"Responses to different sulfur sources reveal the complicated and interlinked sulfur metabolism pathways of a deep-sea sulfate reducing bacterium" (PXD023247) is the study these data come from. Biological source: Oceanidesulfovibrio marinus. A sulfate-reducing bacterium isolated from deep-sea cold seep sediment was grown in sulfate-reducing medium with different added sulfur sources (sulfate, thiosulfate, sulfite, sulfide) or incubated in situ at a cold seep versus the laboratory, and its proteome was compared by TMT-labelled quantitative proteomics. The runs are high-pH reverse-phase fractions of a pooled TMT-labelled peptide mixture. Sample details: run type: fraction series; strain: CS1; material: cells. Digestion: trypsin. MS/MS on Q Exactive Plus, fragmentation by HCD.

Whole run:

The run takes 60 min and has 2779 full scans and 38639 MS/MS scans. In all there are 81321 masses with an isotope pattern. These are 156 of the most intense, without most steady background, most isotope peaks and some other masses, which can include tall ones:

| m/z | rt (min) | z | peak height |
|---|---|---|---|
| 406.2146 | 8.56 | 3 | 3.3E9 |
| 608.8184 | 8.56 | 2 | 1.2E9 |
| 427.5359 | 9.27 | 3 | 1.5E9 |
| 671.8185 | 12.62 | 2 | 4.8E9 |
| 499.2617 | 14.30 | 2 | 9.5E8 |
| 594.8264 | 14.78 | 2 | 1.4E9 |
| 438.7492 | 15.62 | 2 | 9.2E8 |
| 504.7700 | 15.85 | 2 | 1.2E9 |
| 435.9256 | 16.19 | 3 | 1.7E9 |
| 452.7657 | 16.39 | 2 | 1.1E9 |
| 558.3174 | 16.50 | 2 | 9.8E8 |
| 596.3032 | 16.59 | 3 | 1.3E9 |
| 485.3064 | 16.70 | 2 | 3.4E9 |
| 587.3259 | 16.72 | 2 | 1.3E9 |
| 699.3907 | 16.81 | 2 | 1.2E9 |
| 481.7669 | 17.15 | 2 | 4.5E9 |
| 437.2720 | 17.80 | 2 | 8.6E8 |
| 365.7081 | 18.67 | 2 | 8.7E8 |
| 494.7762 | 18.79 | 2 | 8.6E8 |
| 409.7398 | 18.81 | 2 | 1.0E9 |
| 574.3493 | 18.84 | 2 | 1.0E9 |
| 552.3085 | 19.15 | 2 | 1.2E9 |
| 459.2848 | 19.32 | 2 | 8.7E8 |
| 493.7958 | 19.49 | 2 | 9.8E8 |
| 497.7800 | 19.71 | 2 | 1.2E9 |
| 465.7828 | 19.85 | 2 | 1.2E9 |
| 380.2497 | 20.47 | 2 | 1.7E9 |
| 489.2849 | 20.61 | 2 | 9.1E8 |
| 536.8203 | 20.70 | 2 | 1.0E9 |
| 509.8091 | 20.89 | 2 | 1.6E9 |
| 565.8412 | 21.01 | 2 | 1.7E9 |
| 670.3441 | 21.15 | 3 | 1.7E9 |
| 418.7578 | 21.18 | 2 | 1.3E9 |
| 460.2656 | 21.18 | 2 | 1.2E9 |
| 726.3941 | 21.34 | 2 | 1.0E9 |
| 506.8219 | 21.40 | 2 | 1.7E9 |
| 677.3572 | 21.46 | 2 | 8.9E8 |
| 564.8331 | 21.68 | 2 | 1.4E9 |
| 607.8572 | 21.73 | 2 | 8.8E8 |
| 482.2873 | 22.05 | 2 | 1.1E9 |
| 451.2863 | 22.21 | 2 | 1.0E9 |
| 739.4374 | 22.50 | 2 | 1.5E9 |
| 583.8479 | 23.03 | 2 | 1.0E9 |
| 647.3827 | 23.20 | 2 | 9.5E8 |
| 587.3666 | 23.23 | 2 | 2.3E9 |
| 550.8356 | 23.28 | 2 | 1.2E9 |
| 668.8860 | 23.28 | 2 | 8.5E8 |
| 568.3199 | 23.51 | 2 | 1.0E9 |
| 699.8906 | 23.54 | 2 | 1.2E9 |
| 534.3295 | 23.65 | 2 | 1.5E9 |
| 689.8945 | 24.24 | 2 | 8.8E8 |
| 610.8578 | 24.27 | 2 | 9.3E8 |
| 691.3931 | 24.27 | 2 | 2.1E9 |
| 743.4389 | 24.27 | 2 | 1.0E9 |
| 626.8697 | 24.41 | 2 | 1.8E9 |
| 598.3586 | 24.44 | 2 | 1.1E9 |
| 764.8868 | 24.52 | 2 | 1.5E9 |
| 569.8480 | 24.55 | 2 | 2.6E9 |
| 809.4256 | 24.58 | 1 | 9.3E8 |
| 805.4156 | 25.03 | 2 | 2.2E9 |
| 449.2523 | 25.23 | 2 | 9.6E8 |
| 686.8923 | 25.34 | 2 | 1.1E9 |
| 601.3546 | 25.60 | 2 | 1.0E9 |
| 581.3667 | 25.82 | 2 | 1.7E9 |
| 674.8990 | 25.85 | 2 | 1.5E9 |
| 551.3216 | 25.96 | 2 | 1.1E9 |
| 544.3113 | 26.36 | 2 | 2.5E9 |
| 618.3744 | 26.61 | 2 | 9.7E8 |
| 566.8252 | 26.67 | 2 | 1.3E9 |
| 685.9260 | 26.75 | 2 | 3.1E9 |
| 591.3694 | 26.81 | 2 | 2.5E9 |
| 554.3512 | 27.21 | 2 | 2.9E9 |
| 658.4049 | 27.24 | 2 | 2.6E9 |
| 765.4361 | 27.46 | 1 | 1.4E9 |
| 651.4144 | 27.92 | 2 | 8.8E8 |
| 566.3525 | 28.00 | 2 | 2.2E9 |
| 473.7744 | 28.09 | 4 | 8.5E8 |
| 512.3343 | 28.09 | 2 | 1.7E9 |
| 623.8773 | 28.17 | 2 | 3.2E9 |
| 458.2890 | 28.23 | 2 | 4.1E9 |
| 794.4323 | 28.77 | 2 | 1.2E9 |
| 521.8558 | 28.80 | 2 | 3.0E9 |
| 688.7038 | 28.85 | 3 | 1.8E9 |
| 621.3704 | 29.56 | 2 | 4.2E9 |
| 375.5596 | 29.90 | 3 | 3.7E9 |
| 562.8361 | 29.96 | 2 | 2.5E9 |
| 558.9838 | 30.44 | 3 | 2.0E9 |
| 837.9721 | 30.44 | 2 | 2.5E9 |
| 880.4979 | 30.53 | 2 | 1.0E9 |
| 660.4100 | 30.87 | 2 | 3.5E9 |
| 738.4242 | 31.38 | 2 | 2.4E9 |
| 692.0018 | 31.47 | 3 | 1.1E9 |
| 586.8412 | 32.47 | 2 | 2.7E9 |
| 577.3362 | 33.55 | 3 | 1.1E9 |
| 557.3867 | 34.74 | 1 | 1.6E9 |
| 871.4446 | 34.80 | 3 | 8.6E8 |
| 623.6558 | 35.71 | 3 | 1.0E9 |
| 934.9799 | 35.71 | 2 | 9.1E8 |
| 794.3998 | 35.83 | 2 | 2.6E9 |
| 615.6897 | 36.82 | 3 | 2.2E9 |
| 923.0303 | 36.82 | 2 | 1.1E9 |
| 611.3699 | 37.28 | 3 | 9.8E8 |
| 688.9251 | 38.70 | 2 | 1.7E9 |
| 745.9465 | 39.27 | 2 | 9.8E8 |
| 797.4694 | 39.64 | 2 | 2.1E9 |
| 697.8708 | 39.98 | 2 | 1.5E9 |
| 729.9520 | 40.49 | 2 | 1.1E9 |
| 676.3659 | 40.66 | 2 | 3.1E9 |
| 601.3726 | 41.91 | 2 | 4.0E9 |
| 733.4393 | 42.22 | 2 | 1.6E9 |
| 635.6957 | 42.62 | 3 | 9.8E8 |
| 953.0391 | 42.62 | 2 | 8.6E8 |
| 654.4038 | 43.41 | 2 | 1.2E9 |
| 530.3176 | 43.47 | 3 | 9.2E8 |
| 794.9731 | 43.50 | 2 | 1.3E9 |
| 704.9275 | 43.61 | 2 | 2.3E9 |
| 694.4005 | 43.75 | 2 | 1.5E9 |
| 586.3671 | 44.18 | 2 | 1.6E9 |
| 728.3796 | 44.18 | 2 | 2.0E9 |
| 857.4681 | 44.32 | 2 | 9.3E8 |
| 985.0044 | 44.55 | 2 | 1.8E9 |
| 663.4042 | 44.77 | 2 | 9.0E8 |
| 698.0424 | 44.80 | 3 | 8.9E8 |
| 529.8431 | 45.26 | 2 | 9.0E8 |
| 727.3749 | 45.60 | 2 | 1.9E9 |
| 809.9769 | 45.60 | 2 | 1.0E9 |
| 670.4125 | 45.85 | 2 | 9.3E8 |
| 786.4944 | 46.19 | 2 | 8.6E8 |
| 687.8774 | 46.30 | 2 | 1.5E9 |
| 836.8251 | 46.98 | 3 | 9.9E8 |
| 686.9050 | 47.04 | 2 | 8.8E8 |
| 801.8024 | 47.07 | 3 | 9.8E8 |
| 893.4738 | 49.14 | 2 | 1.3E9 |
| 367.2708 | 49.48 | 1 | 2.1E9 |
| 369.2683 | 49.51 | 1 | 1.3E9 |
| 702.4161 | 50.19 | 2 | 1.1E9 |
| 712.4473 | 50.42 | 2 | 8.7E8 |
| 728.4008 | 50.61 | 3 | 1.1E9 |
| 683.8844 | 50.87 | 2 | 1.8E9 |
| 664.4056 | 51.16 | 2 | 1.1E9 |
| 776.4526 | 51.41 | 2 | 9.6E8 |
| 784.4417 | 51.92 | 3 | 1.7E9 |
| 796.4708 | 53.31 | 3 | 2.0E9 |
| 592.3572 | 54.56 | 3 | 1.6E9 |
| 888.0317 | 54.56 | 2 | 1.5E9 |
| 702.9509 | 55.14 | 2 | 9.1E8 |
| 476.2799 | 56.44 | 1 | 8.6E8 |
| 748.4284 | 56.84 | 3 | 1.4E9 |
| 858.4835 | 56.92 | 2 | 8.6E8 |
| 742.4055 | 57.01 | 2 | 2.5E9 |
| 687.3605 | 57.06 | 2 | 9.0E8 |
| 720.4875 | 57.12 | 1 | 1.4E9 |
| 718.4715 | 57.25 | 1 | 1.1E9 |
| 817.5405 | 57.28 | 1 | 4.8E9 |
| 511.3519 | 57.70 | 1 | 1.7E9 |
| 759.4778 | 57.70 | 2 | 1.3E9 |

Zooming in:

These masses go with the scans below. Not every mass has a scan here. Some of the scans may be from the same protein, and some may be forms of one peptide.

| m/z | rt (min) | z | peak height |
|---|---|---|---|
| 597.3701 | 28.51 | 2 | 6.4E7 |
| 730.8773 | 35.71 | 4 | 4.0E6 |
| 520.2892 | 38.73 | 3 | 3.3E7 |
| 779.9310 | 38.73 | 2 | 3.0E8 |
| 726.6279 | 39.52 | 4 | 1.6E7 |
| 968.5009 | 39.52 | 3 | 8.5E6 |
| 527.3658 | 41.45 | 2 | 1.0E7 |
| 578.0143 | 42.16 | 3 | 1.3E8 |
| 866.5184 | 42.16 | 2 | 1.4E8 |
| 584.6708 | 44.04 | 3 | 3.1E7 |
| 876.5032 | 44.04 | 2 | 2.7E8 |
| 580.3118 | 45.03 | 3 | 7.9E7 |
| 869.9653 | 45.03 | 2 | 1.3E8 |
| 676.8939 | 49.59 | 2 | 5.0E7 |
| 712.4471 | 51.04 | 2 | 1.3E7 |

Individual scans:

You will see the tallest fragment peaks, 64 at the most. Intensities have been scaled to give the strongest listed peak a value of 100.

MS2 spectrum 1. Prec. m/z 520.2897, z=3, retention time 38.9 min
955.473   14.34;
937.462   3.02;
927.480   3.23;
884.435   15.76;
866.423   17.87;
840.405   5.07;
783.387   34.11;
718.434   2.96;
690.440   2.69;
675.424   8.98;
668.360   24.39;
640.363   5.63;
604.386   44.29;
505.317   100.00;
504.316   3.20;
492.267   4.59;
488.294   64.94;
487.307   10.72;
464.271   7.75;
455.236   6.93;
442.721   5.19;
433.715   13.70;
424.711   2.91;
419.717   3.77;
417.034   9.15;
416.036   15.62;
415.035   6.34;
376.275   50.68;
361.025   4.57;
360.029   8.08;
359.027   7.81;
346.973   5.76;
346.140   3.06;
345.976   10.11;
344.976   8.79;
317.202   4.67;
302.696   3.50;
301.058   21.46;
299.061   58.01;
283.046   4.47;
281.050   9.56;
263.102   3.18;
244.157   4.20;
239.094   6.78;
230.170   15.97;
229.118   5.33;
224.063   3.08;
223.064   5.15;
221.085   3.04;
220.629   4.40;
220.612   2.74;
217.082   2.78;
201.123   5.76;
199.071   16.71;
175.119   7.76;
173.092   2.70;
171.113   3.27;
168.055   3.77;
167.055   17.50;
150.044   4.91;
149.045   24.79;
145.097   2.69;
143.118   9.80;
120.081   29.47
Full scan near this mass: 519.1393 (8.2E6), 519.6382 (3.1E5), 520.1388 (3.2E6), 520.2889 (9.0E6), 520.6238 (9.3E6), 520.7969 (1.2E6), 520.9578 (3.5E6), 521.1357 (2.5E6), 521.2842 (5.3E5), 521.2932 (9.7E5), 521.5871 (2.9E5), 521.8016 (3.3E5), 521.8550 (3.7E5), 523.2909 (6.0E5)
Peak labels: 376.275 y1 +K[TMT6plex], 505.317 y2 +E, 604.386 y3 +V, 302.696 y3^2, 675.424 y4 +A, 317.202 b1 +[TMT6plex]-S, 464.271 b2 +F, 668.360 b4 +GF, 783.387 b5 +D, 884.435 b6 +T, 955.473 b7 +A, 487.307 y2-H2O, 488.294 y2-NH3, 244.157 y2-H2O^2, 866.423 b6-H2O, 937.462 b7-H2O, 640.363 a4, 927.480 a7, 143.118 internal AV-CO, 145.097 internal TA-CO, 171.113 internal AV, 173.092 internal TA, 199.071 internal DT-H2O, 201.123 internal VE-CO, 217.082 internal DT, 229.118 internal VE, 263.102 internal FD, 120.081 Imm-F, 230.170 whole tag
Candidates:
- [TMT6plex]-SFGFDTAVEK[TMT6plex]	99%

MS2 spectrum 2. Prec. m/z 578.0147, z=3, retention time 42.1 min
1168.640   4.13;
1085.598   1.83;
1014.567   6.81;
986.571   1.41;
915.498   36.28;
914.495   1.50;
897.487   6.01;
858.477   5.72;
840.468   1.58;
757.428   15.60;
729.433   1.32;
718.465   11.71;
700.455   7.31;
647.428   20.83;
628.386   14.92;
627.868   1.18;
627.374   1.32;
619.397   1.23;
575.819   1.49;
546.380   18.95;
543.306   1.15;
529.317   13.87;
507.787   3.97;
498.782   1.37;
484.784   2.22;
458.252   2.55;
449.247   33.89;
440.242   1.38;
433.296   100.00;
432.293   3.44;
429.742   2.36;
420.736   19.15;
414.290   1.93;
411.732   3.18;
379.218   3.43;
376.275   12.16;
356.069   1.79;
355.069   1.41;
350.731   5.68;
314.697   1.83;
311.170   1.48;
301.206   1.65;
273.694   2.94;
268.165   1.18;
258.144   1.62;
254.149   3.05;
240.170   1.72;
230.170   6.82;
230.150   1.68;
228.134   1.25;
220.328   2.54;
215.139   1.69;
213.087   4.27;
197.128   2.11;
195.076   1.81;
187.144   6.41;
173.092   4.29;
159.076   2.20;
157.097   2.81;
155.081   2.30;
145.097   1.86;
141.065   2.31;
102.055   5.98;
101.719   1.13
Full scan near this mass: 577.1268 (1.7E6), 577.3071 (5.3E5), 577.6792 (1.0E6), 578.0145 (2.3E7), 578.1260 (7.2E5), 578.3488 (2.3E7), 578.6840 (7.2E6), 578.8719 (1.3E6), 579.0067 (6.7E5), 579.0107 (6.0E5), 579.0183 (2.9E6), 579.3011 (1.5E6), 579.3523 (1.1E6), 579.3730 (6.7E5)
Peak labels: 376.275 y1 +K[TMT6plex], 433.296 y2 +G, 546.380 y3 +L, 273.694 y3^2, 647.428 y4 +T, 718.465 y5 +A, 301.206 b1 +[TMT6plex]-A, 414.290 b2 +L, 529.317 b3 +D, 628.386 b4 +V, 757.428 b5 +E, 858.477 b6 +T, 915.498 b7 +G, 1014.567 b8 +V, 1085.598 b9 +A, 700.455 y5-H2O, 350.731 y5-H2O^2, 840.468 b6-H2O, 897.487 b7-H2O, 1168.640 b10-H2O, 729.433 a5, 986.571 a8, 141.065 internal TG-H2O, 145.097 internal AT-CO, 155.081 internal AT-H2O, 157.097 internal GV, 159.076 internal TG, 173.092 internal AT, 187.144 internal TL-CO, 197.128 internal TL-H2O, 215.139 internal TL, 228.134 internal GVA, 258.144 internal TGV, 102.055 Imm-E, 230.170 whole tag
Candidates:
- [TMT6plex]-ALDVETGVATLGK[TMT6plex]	99%

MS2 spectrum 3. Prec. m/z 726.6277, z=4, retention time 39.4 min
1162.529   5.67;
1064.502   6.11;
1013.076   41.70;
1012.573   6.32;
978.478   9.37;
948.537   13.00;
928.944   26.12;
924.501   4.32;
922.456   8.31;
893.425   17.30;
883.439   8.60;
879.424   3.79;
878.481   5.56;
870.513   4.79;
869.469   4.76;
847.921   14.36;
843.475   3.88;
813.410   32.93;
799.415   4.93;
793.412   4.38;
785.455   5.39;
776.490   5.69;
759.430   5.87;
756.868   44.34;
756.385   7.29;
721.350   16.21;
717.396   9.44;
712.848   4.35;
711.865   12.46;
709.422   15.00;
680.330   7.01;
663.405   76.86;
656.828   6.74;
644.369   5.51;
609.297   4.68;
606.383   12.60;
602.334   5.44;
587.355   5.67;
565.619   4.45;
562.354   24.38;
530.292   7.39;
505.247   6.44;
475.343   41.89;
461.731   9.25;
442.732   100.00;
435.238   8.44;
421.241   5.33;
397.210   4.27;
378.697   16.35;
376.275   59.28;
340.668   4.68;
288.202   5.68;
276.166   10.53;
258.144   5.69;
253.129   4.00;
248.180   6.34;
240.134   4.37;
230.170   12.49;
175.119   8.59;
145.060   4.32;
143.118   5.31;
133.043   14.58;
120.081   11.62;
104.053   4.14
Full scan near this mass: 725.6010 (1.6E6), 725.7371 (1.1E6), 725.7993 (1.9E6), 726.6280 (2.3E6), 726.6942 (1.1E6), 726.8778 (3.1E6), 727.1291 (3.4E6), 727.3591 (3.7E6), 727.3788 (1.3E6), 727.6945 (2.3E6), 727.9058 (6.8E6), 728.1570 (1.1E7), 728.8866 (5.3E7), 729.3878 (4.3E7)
Peak labels: 376.275 y1 +K[TMT6plex], 475.343 y2 +V, 606.383 y3 +M, 663.405 y4 +G, 776.490 y5 +I, 948.537 y7 +N[Deamidated]G, 602.334 b4, 843.475 b6 +IQ, 656.828 b10^2, 721.350 b11^2 +E, 756.868 b12^2 +A, 813.410 b13^2 +I, 893.425 b14^2 +C[Carbamidomethyl], 928.944 b15^2 +A, 978.478 b16^2 +V, 1064.502 b18^2 +N[Deamidated]G, 104.053 Imm-M, 133.043 Imm-C(cam), 230.170 whole tag
Candidates:
- [TMT6plex]-ATEAIQC[Carbamidomethyl]AHTEAIC[Carbamidomethyl]AVN[Deamidated]GIGMVK[TMT6plex]	90%

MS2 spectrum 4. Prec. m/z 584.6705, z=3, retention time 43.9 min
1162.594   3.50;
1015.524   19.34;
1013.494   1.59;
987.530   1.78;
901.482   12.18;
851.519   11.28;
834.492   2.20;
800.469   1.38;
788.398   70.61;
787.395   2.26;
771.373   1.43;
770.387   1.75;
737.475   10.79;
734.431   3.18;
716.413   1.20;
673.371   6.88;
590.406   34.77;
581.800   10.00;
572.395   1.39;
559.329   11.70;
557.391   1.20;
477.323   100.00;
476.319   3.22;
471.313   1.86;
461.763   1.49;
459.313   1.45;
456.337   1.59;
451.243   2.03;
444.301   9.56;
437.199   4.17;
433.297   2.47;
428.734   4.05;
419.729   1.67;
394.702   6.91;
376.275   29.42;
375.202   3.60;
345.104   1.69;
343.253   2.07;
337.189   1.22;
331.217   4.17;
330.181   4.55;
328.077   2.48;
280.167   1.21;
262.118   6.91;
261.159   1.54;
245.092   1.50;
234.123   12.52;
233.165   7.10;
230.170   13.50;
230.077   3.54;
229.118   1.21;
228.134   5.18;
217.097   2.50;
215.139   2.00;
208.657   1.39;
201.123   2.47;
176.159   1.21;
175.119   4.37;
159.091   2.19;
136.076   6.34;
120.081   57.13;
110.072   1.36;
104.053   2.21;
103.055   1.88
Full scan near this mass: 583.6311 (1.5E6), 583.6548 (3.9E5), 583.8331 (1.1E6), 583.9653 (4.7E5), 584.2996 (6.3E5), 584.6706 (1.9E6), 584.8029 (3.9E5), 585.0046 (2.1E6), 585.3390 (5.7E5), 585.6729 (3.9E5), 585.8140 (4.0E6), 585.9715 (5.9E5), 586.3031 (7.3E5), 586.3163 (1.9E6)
Peak labels: 376.275 y1 +K[TMT6plex], 477.323 y2 +T, 590.406 y3 +I, 737.475 y4 +F, 851.519 y5 +N, 331.217 b1 +[TMT6plex]-T, 444.301 b2 +I, 559.329 b3 +D, 673.371 b4 +N, 788.398 b5 +D, 901.482 b6 +I, 1015.524 b7 +N, 1162.594 b8 +F, 459.313 y2-H2O, 572.395 y3-H2O, 834.492 y5-NH3, 770.387 b5-H2O, 771.373 b5-NH3, 987.530 a7, 201.123 internal ID-CO, 215.139 internal IT, 228.134 internal IN, 229.118 internal ID, 230.077 internal DN, 233.165 internal FI-CO, 234.123 internal NF-CO, 261.159 internal FI, 262.118 internal NF, 345.104 internal DND, 375.202 internal INF, 120.081 Imm-F, 230.170 whole tag
Candidates:
- [TMT6plex]-TIDNDINFITK[TMT6plex]	99%

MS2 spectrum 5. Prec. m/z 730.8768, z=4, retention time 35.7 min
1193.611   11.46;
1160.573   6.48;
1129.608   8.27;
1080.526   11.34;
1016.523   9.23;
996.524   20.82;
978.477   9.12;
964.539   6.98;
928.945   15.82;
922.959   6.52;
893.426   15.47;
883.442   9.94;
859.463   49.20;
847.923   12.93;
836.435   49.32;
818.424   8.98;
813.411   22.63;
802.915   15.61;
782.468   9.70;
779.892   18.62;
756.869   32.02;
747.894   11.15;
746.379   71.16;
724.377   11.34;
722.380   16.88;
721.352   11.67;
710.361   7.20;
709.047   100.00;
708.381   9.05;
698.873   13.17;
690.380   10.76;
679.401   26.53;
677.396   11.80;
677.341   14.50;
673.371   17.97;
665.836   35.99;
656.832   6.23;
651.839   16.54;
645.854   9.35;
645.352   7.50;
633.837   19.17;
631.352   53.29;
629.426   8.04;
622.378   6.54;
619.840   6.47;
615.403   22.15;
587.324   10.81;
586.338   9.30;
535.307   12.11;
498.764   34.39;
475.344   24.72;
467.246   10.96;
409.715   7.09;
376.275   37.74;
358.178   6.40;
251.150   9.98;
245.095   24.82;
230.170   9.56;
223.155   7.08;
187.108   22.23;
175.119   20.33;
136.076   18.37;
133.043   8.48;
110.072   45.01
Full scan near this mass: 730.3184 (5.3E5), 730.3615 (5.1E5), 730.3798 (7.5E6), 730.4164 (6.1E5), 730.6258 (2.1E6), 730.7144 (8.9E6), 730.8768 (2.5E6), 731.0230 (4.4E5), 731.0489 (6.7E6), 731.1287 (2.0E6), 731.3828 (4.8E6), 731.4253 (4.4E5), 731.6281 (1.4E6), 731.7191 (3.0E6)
Peak labels: 376.275 y1 +K[TMT6plex], 475.344 y2 +V, 622.378 y3 +M[Oxidation], 679.401 y4 +G, 964.539 y7 +N[Deamidated]GI, 656.832 b10^2, 721.352 b11^2 +E, 756.869 b12^2 +A, 813.411 b13^2 +I, 893.426 b14^2 +C[Carbamidomethyl], 928.945 b15^2 +A, 978.477 b16^2 +V, 615.403 y4-CH4SO, 110.072 Imm-H, 133.043 Imm-C(cam), 230.170 whole tag
Candidates:
- [TMT6plex]-ATEAIQC[Carbamidomethyl]AHTEAIC[Carbamidomethyl]AVN[Deamidated]GIGM[Oxidation]VK[TMT6plex] via the M+1 peak	90%

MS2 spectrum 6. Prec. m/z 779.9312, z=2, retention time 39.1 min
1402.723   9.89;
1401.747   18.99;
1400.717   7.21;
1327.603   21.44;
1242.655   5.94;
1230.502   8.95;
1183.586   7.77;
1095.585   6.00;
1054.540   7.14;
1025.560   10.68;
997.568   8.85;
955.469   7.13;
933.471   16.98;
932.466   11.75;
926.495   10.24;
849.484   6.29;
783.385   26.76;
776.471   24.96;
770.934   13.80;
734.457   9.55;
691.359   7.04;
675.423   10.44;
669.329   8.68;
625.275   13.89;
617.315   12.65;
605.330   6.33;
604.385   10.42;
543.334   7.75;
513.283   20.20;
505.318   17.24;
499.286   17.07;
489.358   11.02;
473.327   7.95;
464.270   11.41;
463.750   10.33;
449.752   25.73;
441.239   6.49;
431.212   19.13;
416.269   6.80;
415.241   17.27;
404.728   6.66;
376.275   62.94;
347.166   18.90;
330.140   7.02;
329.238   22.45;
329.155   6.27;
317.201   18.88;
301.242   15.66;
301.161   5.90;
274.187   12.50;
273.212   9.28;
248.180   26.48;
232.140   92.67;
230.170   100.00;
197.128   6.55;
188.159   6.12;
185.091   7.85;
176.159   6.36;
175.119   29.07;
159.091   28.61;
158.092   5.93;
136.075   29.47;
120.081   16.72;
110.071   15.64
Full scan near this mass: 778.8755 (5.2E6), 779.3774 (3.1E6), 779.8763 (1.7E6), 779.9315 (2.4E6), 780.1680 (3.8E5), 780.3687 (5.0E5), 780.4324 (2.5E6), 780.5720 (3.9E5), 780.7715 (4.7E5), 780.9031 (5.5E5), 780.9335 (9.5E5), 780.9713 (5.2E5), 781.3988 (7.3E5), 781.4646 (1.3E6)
The same neutral mass as scan 1, in a different charge state and at about the same time. The peaks in common include scan 1's b1, b2, b5, b7, y1, y2, y3 and y4.
Peak labels: 376.275 y1 +K[TMT6plex], 505.318 y2 +E, 604.385 y3 +V, 675.423 y4 +A, 776.471 y5 +T, 1095.585 y8 +GFD, 1242.655 y9 +F, 317.201 b1 +[TMT6plex]-S, 464.270 b2 +F, 783.385 b5 +GFD, 955.469 b7 +TA, 1054.540 b8 +V, 1183.586 b9 +E, 120.081 Imm-F, 230.170 whole tag
Candidates:
- [TMT6plex]-SFGFDTAVEK[TMT6plex]	99%

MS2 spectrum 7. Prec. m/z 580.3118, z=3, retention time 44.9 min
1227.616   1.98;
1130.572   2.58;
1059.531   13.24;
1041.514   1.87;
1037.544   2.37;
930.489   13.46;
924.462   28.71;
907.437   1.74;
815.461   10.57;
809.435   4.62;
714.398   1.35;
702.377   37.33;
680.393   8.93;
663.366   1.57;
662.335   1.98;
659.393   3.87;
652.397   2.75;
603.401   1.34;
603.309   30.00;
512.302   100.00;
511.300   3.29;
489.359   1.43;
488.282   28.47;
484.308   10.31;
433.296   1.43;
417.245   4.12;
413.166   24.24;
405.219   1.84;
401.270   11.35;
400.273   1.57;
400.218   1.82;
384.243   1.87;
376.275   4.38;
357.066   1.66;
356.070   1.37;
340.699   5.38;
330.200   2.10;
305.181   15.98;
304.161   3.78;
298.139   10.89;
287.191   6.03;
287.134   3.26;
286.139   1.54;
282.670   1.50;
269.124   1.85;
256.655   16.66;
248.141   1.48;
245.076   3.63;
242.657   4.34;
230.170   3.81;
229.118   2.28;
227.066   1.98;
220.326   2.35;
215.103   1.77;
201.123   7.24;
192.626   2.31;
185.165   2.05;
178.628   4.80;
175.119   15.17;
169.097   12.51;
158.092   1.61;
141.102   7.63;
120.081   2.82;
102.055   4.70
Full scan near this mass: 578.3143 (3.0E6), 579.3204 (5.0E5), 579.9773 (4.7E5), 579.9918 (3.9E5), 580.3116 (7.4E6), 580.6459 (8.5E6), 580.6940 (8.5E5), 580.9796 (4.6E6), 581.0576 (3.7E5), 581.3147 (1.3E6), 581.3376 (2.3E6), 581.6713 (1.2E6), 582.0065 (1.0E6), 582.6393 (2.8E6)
Peak labels: 175.119 y1 +R, 304.161 y2 +E, 417.245 y3 +L, 488.282 y4 +A, 603.309 y5 +D, 702.377 y6 +V, 815.461 y7 +I, 930.489 y8 +D, 1059.531 y9 +E, 1130.572 y10 +A, 1227.616 y11 +P, 287.191 b1 +[TMT6plex]-G, 384.243 b2 +P, 512.302 b3 +Q, 680.393 b5 +PA, 809.435 b6 +E, 924.462 b7 +D, 1037.544 b8 +I, 158.092 y1-NH3, 287.134 y2-NH3, 400.218 y3-NH3, 1041.514 y9-H2O, 663.366 b5-NH3, 907.437 b7-NH3, 484.308 a3, 652.397 a5, 141.102 internal PA-CO, 169.097 internal PA, 201.123 internal DI-CO, 215.103 internal VD, 227.066 internal ED-H2O, 229.118 internal DI, 245.076 internal ED, 286.139 internal VDA, 298.139 internal PAE, 413.166 internal PAED, 102.055 Imm-E, 230.170 whole tag
Candidates:
- [TMT6plex]-GPQPAEDIVDALER	99%

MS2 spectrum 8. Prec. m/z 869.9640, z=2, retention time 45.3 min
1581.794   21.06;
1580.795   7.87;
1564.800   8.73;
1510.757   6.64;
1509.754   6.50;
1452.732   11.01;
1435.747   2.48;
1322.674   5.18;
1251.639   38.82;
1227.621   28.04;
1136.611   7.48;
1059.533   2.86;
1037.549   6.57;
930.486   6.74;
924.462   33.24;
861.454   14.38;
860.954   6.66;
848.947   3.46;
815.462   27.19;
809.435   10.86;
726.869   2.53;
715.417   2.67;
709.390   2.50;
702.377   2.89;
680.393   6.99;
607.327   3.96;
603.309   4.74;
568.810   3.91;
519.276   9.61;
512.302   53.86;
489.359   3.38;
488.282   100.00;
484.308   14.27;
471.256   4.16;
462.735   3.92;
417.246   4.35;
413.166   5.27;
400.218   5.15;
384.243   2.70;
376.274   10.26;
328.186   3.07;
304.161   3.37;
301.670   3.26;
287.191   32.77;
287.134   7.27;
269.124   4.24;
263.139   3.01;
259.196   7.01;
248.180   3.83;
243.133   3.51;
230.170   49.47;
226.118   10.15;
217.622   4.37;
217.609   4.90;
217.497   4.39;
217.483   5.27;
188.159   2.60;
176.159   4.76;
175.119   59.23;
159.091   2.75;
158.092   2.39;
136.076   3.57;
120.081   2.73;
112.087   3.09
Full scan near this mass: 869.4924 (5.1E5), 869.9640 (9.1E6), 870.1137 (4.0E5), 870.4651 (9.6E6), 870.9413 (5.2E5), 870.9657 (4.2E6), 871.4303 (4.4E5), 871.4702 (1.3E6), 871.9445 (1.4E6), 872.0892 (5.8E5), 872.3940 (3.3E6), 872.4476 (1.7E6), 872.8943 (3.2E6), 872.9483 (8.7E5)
Same neutral mass as scan 7, at another charge and at about the same time. Shared peaks include scan 7's y3, y4, y5, y6, y7, y8, y9 and y11.
Peak labels: 175.119 y1 +R, 304.161 y2 +E, 417.246 y3 +L, 488.282 y4 +A, 603.309 y5 +D, 702.377 y6 +V, 815.462 y7 +I, 930.486 y8 +D, 1059.533 y9 +E, 1227.621 y11 +PA, 1452.732 y13 +PQ, 726.869 y13^2, 287.191 b1 +[TMT6plex]-G, 384.243 b2 +P, 512.302 b3 +Q, 680.393 b5 +PA, 809.435 b6 +E, 924.462 b7 +D, 1037.549 b8 +I, 1136.611 b9 +V, 1251.639 b10 +D, 1322.674 b11 +A, 1564.800 b13 +LE, 158.092 y1-NH3, 287.134 y2-NH3, 400.218 y3-NH3, 471.256 y4-NH3, 259.196 a1, 484.308 a3, 860.954 parent-H2O^2, 861.454 parent-NH3^2, 226.118 internal PQ, 243.133 internal LE, 328.186 internal DIV, 413.166 internal PAED, 112.087 Imm-R-NH3, 230.170 whole tag
Candidates:
- [TMT6plex]-GPQPAEDIVDALER	99%

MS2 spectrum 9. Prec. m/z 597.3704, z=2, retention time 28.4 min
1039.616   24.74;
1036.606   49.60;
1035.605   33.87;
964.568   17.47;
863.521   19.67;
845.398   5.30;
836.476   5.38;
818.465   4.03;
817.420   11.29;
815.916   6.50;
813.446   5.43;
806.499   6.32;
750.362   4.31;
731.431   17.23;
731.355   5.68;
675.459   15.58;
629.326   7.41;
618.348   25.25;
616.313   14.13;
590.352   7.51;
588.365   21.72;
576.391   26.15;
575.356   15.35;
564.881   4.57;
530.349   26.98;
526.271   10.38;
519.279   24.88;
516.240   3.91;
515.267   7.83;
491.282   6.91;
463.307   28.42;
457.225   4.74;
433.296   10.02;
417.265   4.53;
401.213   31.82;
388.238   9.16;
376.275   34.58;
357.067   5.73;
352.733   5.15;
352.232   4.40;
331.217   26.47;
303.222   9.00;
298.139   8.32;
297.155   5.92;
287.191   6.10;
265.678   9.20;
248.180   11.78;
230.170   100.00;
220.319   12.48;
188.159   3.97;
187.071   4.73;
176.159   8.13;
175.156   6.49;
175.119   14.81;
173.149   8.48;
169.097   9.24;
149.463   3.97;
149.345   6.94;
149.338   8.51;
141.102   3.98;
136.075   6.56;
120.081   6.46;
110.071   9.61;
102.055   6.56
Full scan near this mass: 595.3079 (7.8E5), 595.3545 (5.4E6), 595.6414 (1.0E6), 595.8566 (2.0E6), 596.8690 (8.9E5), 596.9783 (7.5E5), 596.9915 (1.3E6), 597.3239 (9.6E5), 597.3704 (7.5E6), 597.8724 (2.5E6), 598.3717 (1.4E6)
Peak labels: 376.275 y1 +K[TMT6plex], 463.307 y2 +S, 576.391 y3 +I, 675.459 y4 +V, 806.499 y5 +M, 863.521 y6 +G, 331.217 b1 +[TMT6plex]-T, 388.238 b2 +G, 519.279 b3 +M, 618.348 b4 +V, 731.431 b5 +I, 818.465 b6 +S, 303.222 a1, 491.282 a3, 590.352 a4, 588.365 parent-H2O^2, 230.170 whole tag
Candidates:
- [TMT6plex]-TGMVISK[TMT6plex]	99%

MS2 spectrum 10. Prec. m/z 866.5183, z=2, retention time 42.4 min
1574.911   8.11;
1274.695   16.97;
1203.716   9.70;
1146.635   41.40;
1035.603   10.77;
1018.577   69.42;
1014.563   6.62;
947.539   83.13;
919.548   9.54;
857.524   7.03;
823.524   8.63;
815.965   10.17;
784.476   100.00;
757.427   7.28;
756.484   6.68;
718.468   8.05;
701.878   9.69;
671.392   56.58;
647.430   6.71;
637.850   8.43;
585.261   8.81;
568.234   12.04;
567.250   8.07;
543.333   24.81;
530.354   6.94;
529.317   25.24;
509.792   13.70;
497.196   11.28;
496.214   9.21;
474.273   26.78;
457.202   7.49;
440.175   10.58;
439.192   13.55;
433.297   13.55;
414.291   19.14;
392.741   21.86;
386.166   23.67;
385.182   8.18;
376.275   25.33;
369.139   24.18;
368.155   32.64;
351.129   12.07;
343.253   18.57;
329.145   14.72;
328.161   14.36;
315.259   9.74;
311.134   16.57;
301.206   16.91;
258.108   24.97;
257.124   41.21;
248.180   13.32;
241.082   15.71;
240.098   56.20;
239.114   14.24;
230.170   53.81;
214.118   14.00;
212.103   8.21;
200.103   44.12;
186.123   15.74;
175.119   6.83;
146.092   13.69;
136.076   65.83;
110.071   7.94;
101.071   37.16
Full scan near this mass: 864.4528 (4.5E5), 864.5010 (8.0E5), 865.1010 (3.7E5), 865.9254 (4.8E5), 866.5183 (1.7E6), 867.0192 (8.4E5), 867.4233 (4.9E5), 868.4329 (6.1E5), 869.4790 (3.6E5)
The same neutral mass as scan 2, at another charge and at about the same time. The peaks in common include scan 2's b2, b3, b5, b8, y1, y2, y4 and y5.
Peak labels: 376.275 y1 +K[TMT6plex], 433.297 y2 +G, 647.430 y4 +TL, 718.468 y5 +A, 1203.716 y10, 301.206 b1 +[TMT6plex]-A, 414.291 b2 +L, 529.317 b3 +D, 757.427 b5 +VE, 1014.563 b8 +TGV, 230.170 whole tag
Candidates:
- [TMT6plex]-ALDVETGVATLGK[TMT6plex]	90%

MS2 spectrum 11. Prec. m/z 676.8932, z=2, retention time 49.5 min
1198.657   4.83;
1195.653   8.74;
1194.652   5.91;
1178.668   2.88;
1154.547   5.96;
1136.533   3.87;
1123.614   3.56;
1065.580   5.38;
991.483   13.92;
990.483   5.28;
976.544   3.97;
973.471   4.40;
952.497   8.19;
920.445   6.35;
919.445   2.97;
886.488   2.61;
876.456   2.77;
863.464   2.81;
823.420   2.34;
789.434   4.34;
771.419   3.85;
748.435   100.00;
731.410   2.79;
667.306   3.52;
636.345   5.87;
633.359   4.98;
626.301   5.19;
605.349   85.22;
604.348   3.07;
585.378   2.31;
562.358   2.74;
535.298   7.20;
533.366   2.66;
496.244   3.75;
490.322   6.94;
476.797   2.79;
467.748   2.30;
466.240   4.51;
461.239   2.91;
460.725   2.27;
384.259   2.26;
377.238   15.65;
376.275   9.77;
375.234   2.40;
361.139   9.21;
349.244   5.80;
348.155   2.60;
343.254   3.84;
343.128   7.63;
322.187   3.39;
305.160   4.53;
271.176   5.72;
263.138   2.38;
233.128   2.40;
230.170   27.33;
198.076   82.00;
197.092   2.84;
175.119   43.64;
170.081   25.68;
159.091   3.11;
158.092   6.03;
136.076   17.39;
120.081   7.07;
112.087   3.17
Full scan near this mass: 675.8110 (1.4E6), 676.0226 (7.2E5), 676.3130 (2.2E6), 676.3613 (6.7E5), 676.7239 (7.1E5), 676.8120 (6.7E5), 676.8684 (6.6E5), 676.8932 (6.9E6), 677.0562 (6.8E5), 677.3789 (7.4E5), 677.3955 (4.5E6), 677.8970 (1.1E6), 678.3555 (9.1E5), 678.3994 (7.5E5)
Peak labels: 175.119 y1 +R, 748.435 y6, 863.464 y7 +D, 976.544 y8 +I, 377.238 b1 +[TMT6plex]-F, 490.322 b2 +I, 605.349 b3 +D, 789.434 b5 +PS, 952.497 b6 +Y, 1065.580 b7 +I, 1178.668 b8 +I, 158.092 y1-NH3, 271.176 y2-NH3, 384.259 y3-NH3, 731.410 y6-NH3, 771.419 b5-H2O, 349.244 a1, 348.155 internal PSY, 461.239 internal PSYI, 112.087 Imm-R-NH3, 120.081 Imm-F, 136.076 Imm-Y, 230.170 whole tag
Candidates:
- [TMT6plex]-FIDPSYIIR	99%

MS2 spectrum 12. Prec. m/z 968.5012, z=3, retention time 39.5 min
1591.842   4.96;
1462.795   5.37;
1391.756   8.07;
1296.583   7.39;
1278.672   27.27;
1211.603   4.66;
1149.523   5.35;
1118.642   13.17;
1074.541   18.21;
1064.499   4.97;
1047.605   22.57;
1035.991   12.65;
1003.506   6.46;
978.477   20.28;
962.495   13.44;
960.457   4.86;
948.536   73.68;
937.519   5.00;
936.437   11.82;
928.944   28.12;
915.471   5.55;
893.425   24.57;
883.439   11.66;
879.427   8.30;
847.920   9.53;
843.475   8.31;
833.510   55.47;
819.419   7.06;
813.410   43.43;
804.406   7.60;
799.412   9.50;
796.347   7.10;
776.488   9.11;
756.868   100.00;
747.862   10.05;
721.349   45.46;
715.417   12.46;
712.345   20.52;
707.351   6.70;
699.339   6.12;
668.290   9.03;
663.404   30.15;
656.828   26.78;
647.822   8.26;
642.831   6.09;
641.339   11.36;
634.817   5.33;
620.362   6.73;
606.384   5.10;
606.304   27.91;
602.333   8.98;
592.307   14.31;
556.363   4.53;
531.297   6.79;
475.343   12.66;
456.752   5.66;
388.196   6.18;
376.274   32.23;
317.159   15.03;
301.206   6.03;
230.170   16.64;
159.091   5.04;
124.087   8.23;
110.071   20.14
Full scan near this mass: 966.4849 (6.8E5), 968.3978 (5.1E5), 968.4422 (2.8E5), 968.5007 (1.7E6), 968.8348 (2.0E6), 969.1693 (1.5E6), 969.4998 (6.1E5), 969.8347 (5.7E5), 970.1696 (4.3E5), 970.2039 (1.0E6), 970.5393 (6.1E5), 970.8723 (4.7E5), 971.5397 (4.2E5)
Same neutral mass as scan 3, at another charge and at about the same time. The peaks in common include scan 3's b16^2, b18^2, y1, y2, y3, y4, y5 and y7.
Peak labels: 376.274 y1 +K[TMT6plex], 475.343 y2 +V, 606.384 y3 +M, 663.404 y4 +G, 776.488 y5 +I, 833.510 y6 +G, 948.536 y7 +N[Deamidated], 1047.605 y8 +V, 1118.642 y9 +A, 1278.672 y10 +C[Carbamidomethyl], 1391.756 y11 +I, 1462.795 y12 +A, 1591.842 y13 +E, 915.471 y15^2 +HT, 301.206 b1 +[TMT6plex]-A, 531.297 b3 +TE, 602.333 b4 +A, 715.417 b5 +I, 843.475 b6 +Q, 1003.506 b7 +C[Carbamidomethyl], 1074.541 b8 +A, 1211.603 b9 +H, 606.304 b9^2, 656.828 b10^2 +T, 721.349 b11^2 +E, 756.868 b12^2 +A, 813.410 b13^2 +I, 893.425 b14^2 +C[Carbamidomethyl], 928.944 b15^2 +A, 978.477 b16^2 +V, 1035.991 b17^2 +N[Deamidated], 1064.499 b18^2 +G, 647.822 b10-H2O^2, 712.345 b11-H2O^2, 747.862 b12-H2O^2, 804.406 b13-H2O^2, 962.495 parent-H2O^3, 110.071 Imm-H, 230.170 whole tag
Candidates:
- [TMT6plex]-ATEAIQC[Carbamidomethyl]AHTEAIC[Carbamidomethyl]AVN[Deamidated]GIGMVK[TMT6plex]	99%

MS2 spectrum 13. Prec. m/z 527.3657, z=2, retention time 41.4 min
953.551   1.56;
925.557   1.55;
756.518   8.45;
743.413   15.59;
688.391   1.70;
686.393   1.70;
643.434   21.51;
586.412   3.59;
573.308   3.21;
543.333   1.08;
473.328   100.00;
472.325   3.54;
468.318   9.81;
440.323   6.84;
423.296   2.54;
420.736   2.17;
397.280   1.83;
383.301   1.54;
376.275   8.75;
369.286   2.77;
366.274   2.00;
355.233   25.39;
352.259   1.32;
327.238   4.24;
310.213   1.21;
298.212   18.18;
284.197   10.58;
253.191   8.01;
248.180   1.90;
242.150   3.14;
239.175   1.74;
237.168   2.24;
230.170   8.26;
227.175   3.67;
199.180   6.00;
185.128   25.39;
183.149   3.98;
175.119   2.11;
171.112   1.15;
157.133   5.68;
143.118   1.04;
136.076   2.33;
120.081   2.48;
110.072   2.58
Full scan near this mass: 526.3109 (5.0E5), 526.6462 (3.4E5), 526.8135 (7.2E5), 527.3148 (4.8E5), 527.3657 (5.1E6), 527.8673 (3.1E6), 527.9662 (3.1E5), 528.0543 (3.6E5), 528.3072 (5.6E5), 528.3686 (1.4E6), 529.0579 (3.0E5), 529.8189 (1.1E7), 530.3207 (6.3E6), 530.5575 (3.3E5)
Peak labels: 376.275 y1 +K[TMT6plex], 473.328 y2 +P, 586.412 y3 +I, 643.434 y4 +G, 756.518 y5 +I, 185.128 b2 +IA, 298.212 b3 +I, 468.318 b5 +IG, 157.133 a2, 440.323 a5, 143.118 internal IG-CO, 171.112 internal IG, 199.180 internal II-CO, 227.175 internal II, 284.197 internal IIG, 355.233 internal AIIG, 397.280 internal IIGI, 230.170 whole tag
Candidates:
- IAIIGIPK[TMT6plex]	99%

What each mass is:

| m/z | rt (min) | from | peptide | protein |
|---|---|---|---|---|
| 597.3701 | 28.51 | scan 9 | [TMT6plex]-TGMVISK[TMT6plex] | ATP-dependent 6-phosphofructokinase (A0A6P1ZFX2) |
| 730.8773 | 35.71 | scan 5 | [TMT6plex]-ATEAIQC[Carbamidomethyl]AHTEAIC[Carbamidomethyl]AVN[Deamidated]GIGM[Oxidation]VK[TMT6plex] via the M+1 peak | ATP-dependent 6-phosphofructokinase (A0A6P1ZFX2) |
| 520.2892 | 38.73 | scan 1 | [TMT6plex]-SFGFDTAVEK[TMT6plex] | ATP-dependent 6-phosphofructokinase (A0A6P1ZFX2) |
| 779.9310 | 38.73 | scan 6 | [TMT6plex]-SFGFDTAVEK[TMT6plex] | ATP-dependent 6-phosphofructokinase (A0A6P1ZFX2) |
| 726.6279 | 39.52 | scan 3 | [TMT6plex]-ATEAIQC[Carbamidomethyl]AHTEAIC[Carbamidomethyl]AVN[Deamidated]GIGMVK[TMT6plex] | ATP-dependent 6-phosphofructokinase (A0A6P1ZFX2) |
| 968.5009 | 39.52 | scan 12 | [TMT6plex]-ATEAIQC[Carbamidomethyl]AHTEAIC[Carbamidomethyl]AVN[Deamidated]GIGMVK[TMT6plex] | ATP-dependent 6-phosphofructokinase (A0A6P1ZFX2) |
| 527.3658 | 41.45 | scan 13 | IAIIGIPK[TMT6plex] | ATP-dependent 6-phosphofructokinase (A0A6P1ZFX2) |
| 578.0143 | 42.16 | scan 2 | [TMT6plex]-ALDVETGVATLGK[TMT6plex] | ATP-dependent 6-phosphofructokinase (A0A6P1ZFX2) |
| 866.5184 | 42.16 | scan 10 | [TMT6plex]-ALDVETGVATLGK[TMT6plex] | ATP-dependent 6-phosphofructokinase (A0A6P1ZFX2) |
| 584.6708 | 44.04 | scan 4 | [TMT6plex]-TIDNDINFITK[TMT6plex] | ATP-dependent 6-phosphofructokinase (A0A6P1ZFX2) |
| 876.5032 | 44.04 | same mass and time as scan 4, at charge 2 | [TMT6plex]-TIDNDINFITK[TMT6plex] | ATP-dependent 6-phosphofructokinase (A0A6P1ZFX2) |
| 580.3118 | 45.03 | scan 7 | [TMT6plex]-GPQPAEDIVDALER | ATP-dependent 6-phosphofructokinase (A0A6P1ZFX2) |
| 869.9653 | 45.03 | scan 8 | [TMT6plex]-GPQPAEDIVDALER | ATP-dependent 6-phosphofructokinase (A0A6P1ZFX2) |
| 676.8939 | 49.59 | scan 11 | [TMT6plex]-FIDPSYIIR | ATP-dependent 6-phosphofructokinase (A0A6P1ZFX2) |
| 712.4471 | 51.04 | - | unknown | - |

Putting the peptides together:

- Scans 1, 2, 3, 4, 5, 6, 7, 8, 9, 10, 11, 12 and 13: 8 peptides of ATP-dependent 6-phosphofructokinase (DQK91_12980, A0A6P1ZFX2). These scans cover residues 9-21, 153-166, 198-249, 354-362 and 390-396 of its 450 residues.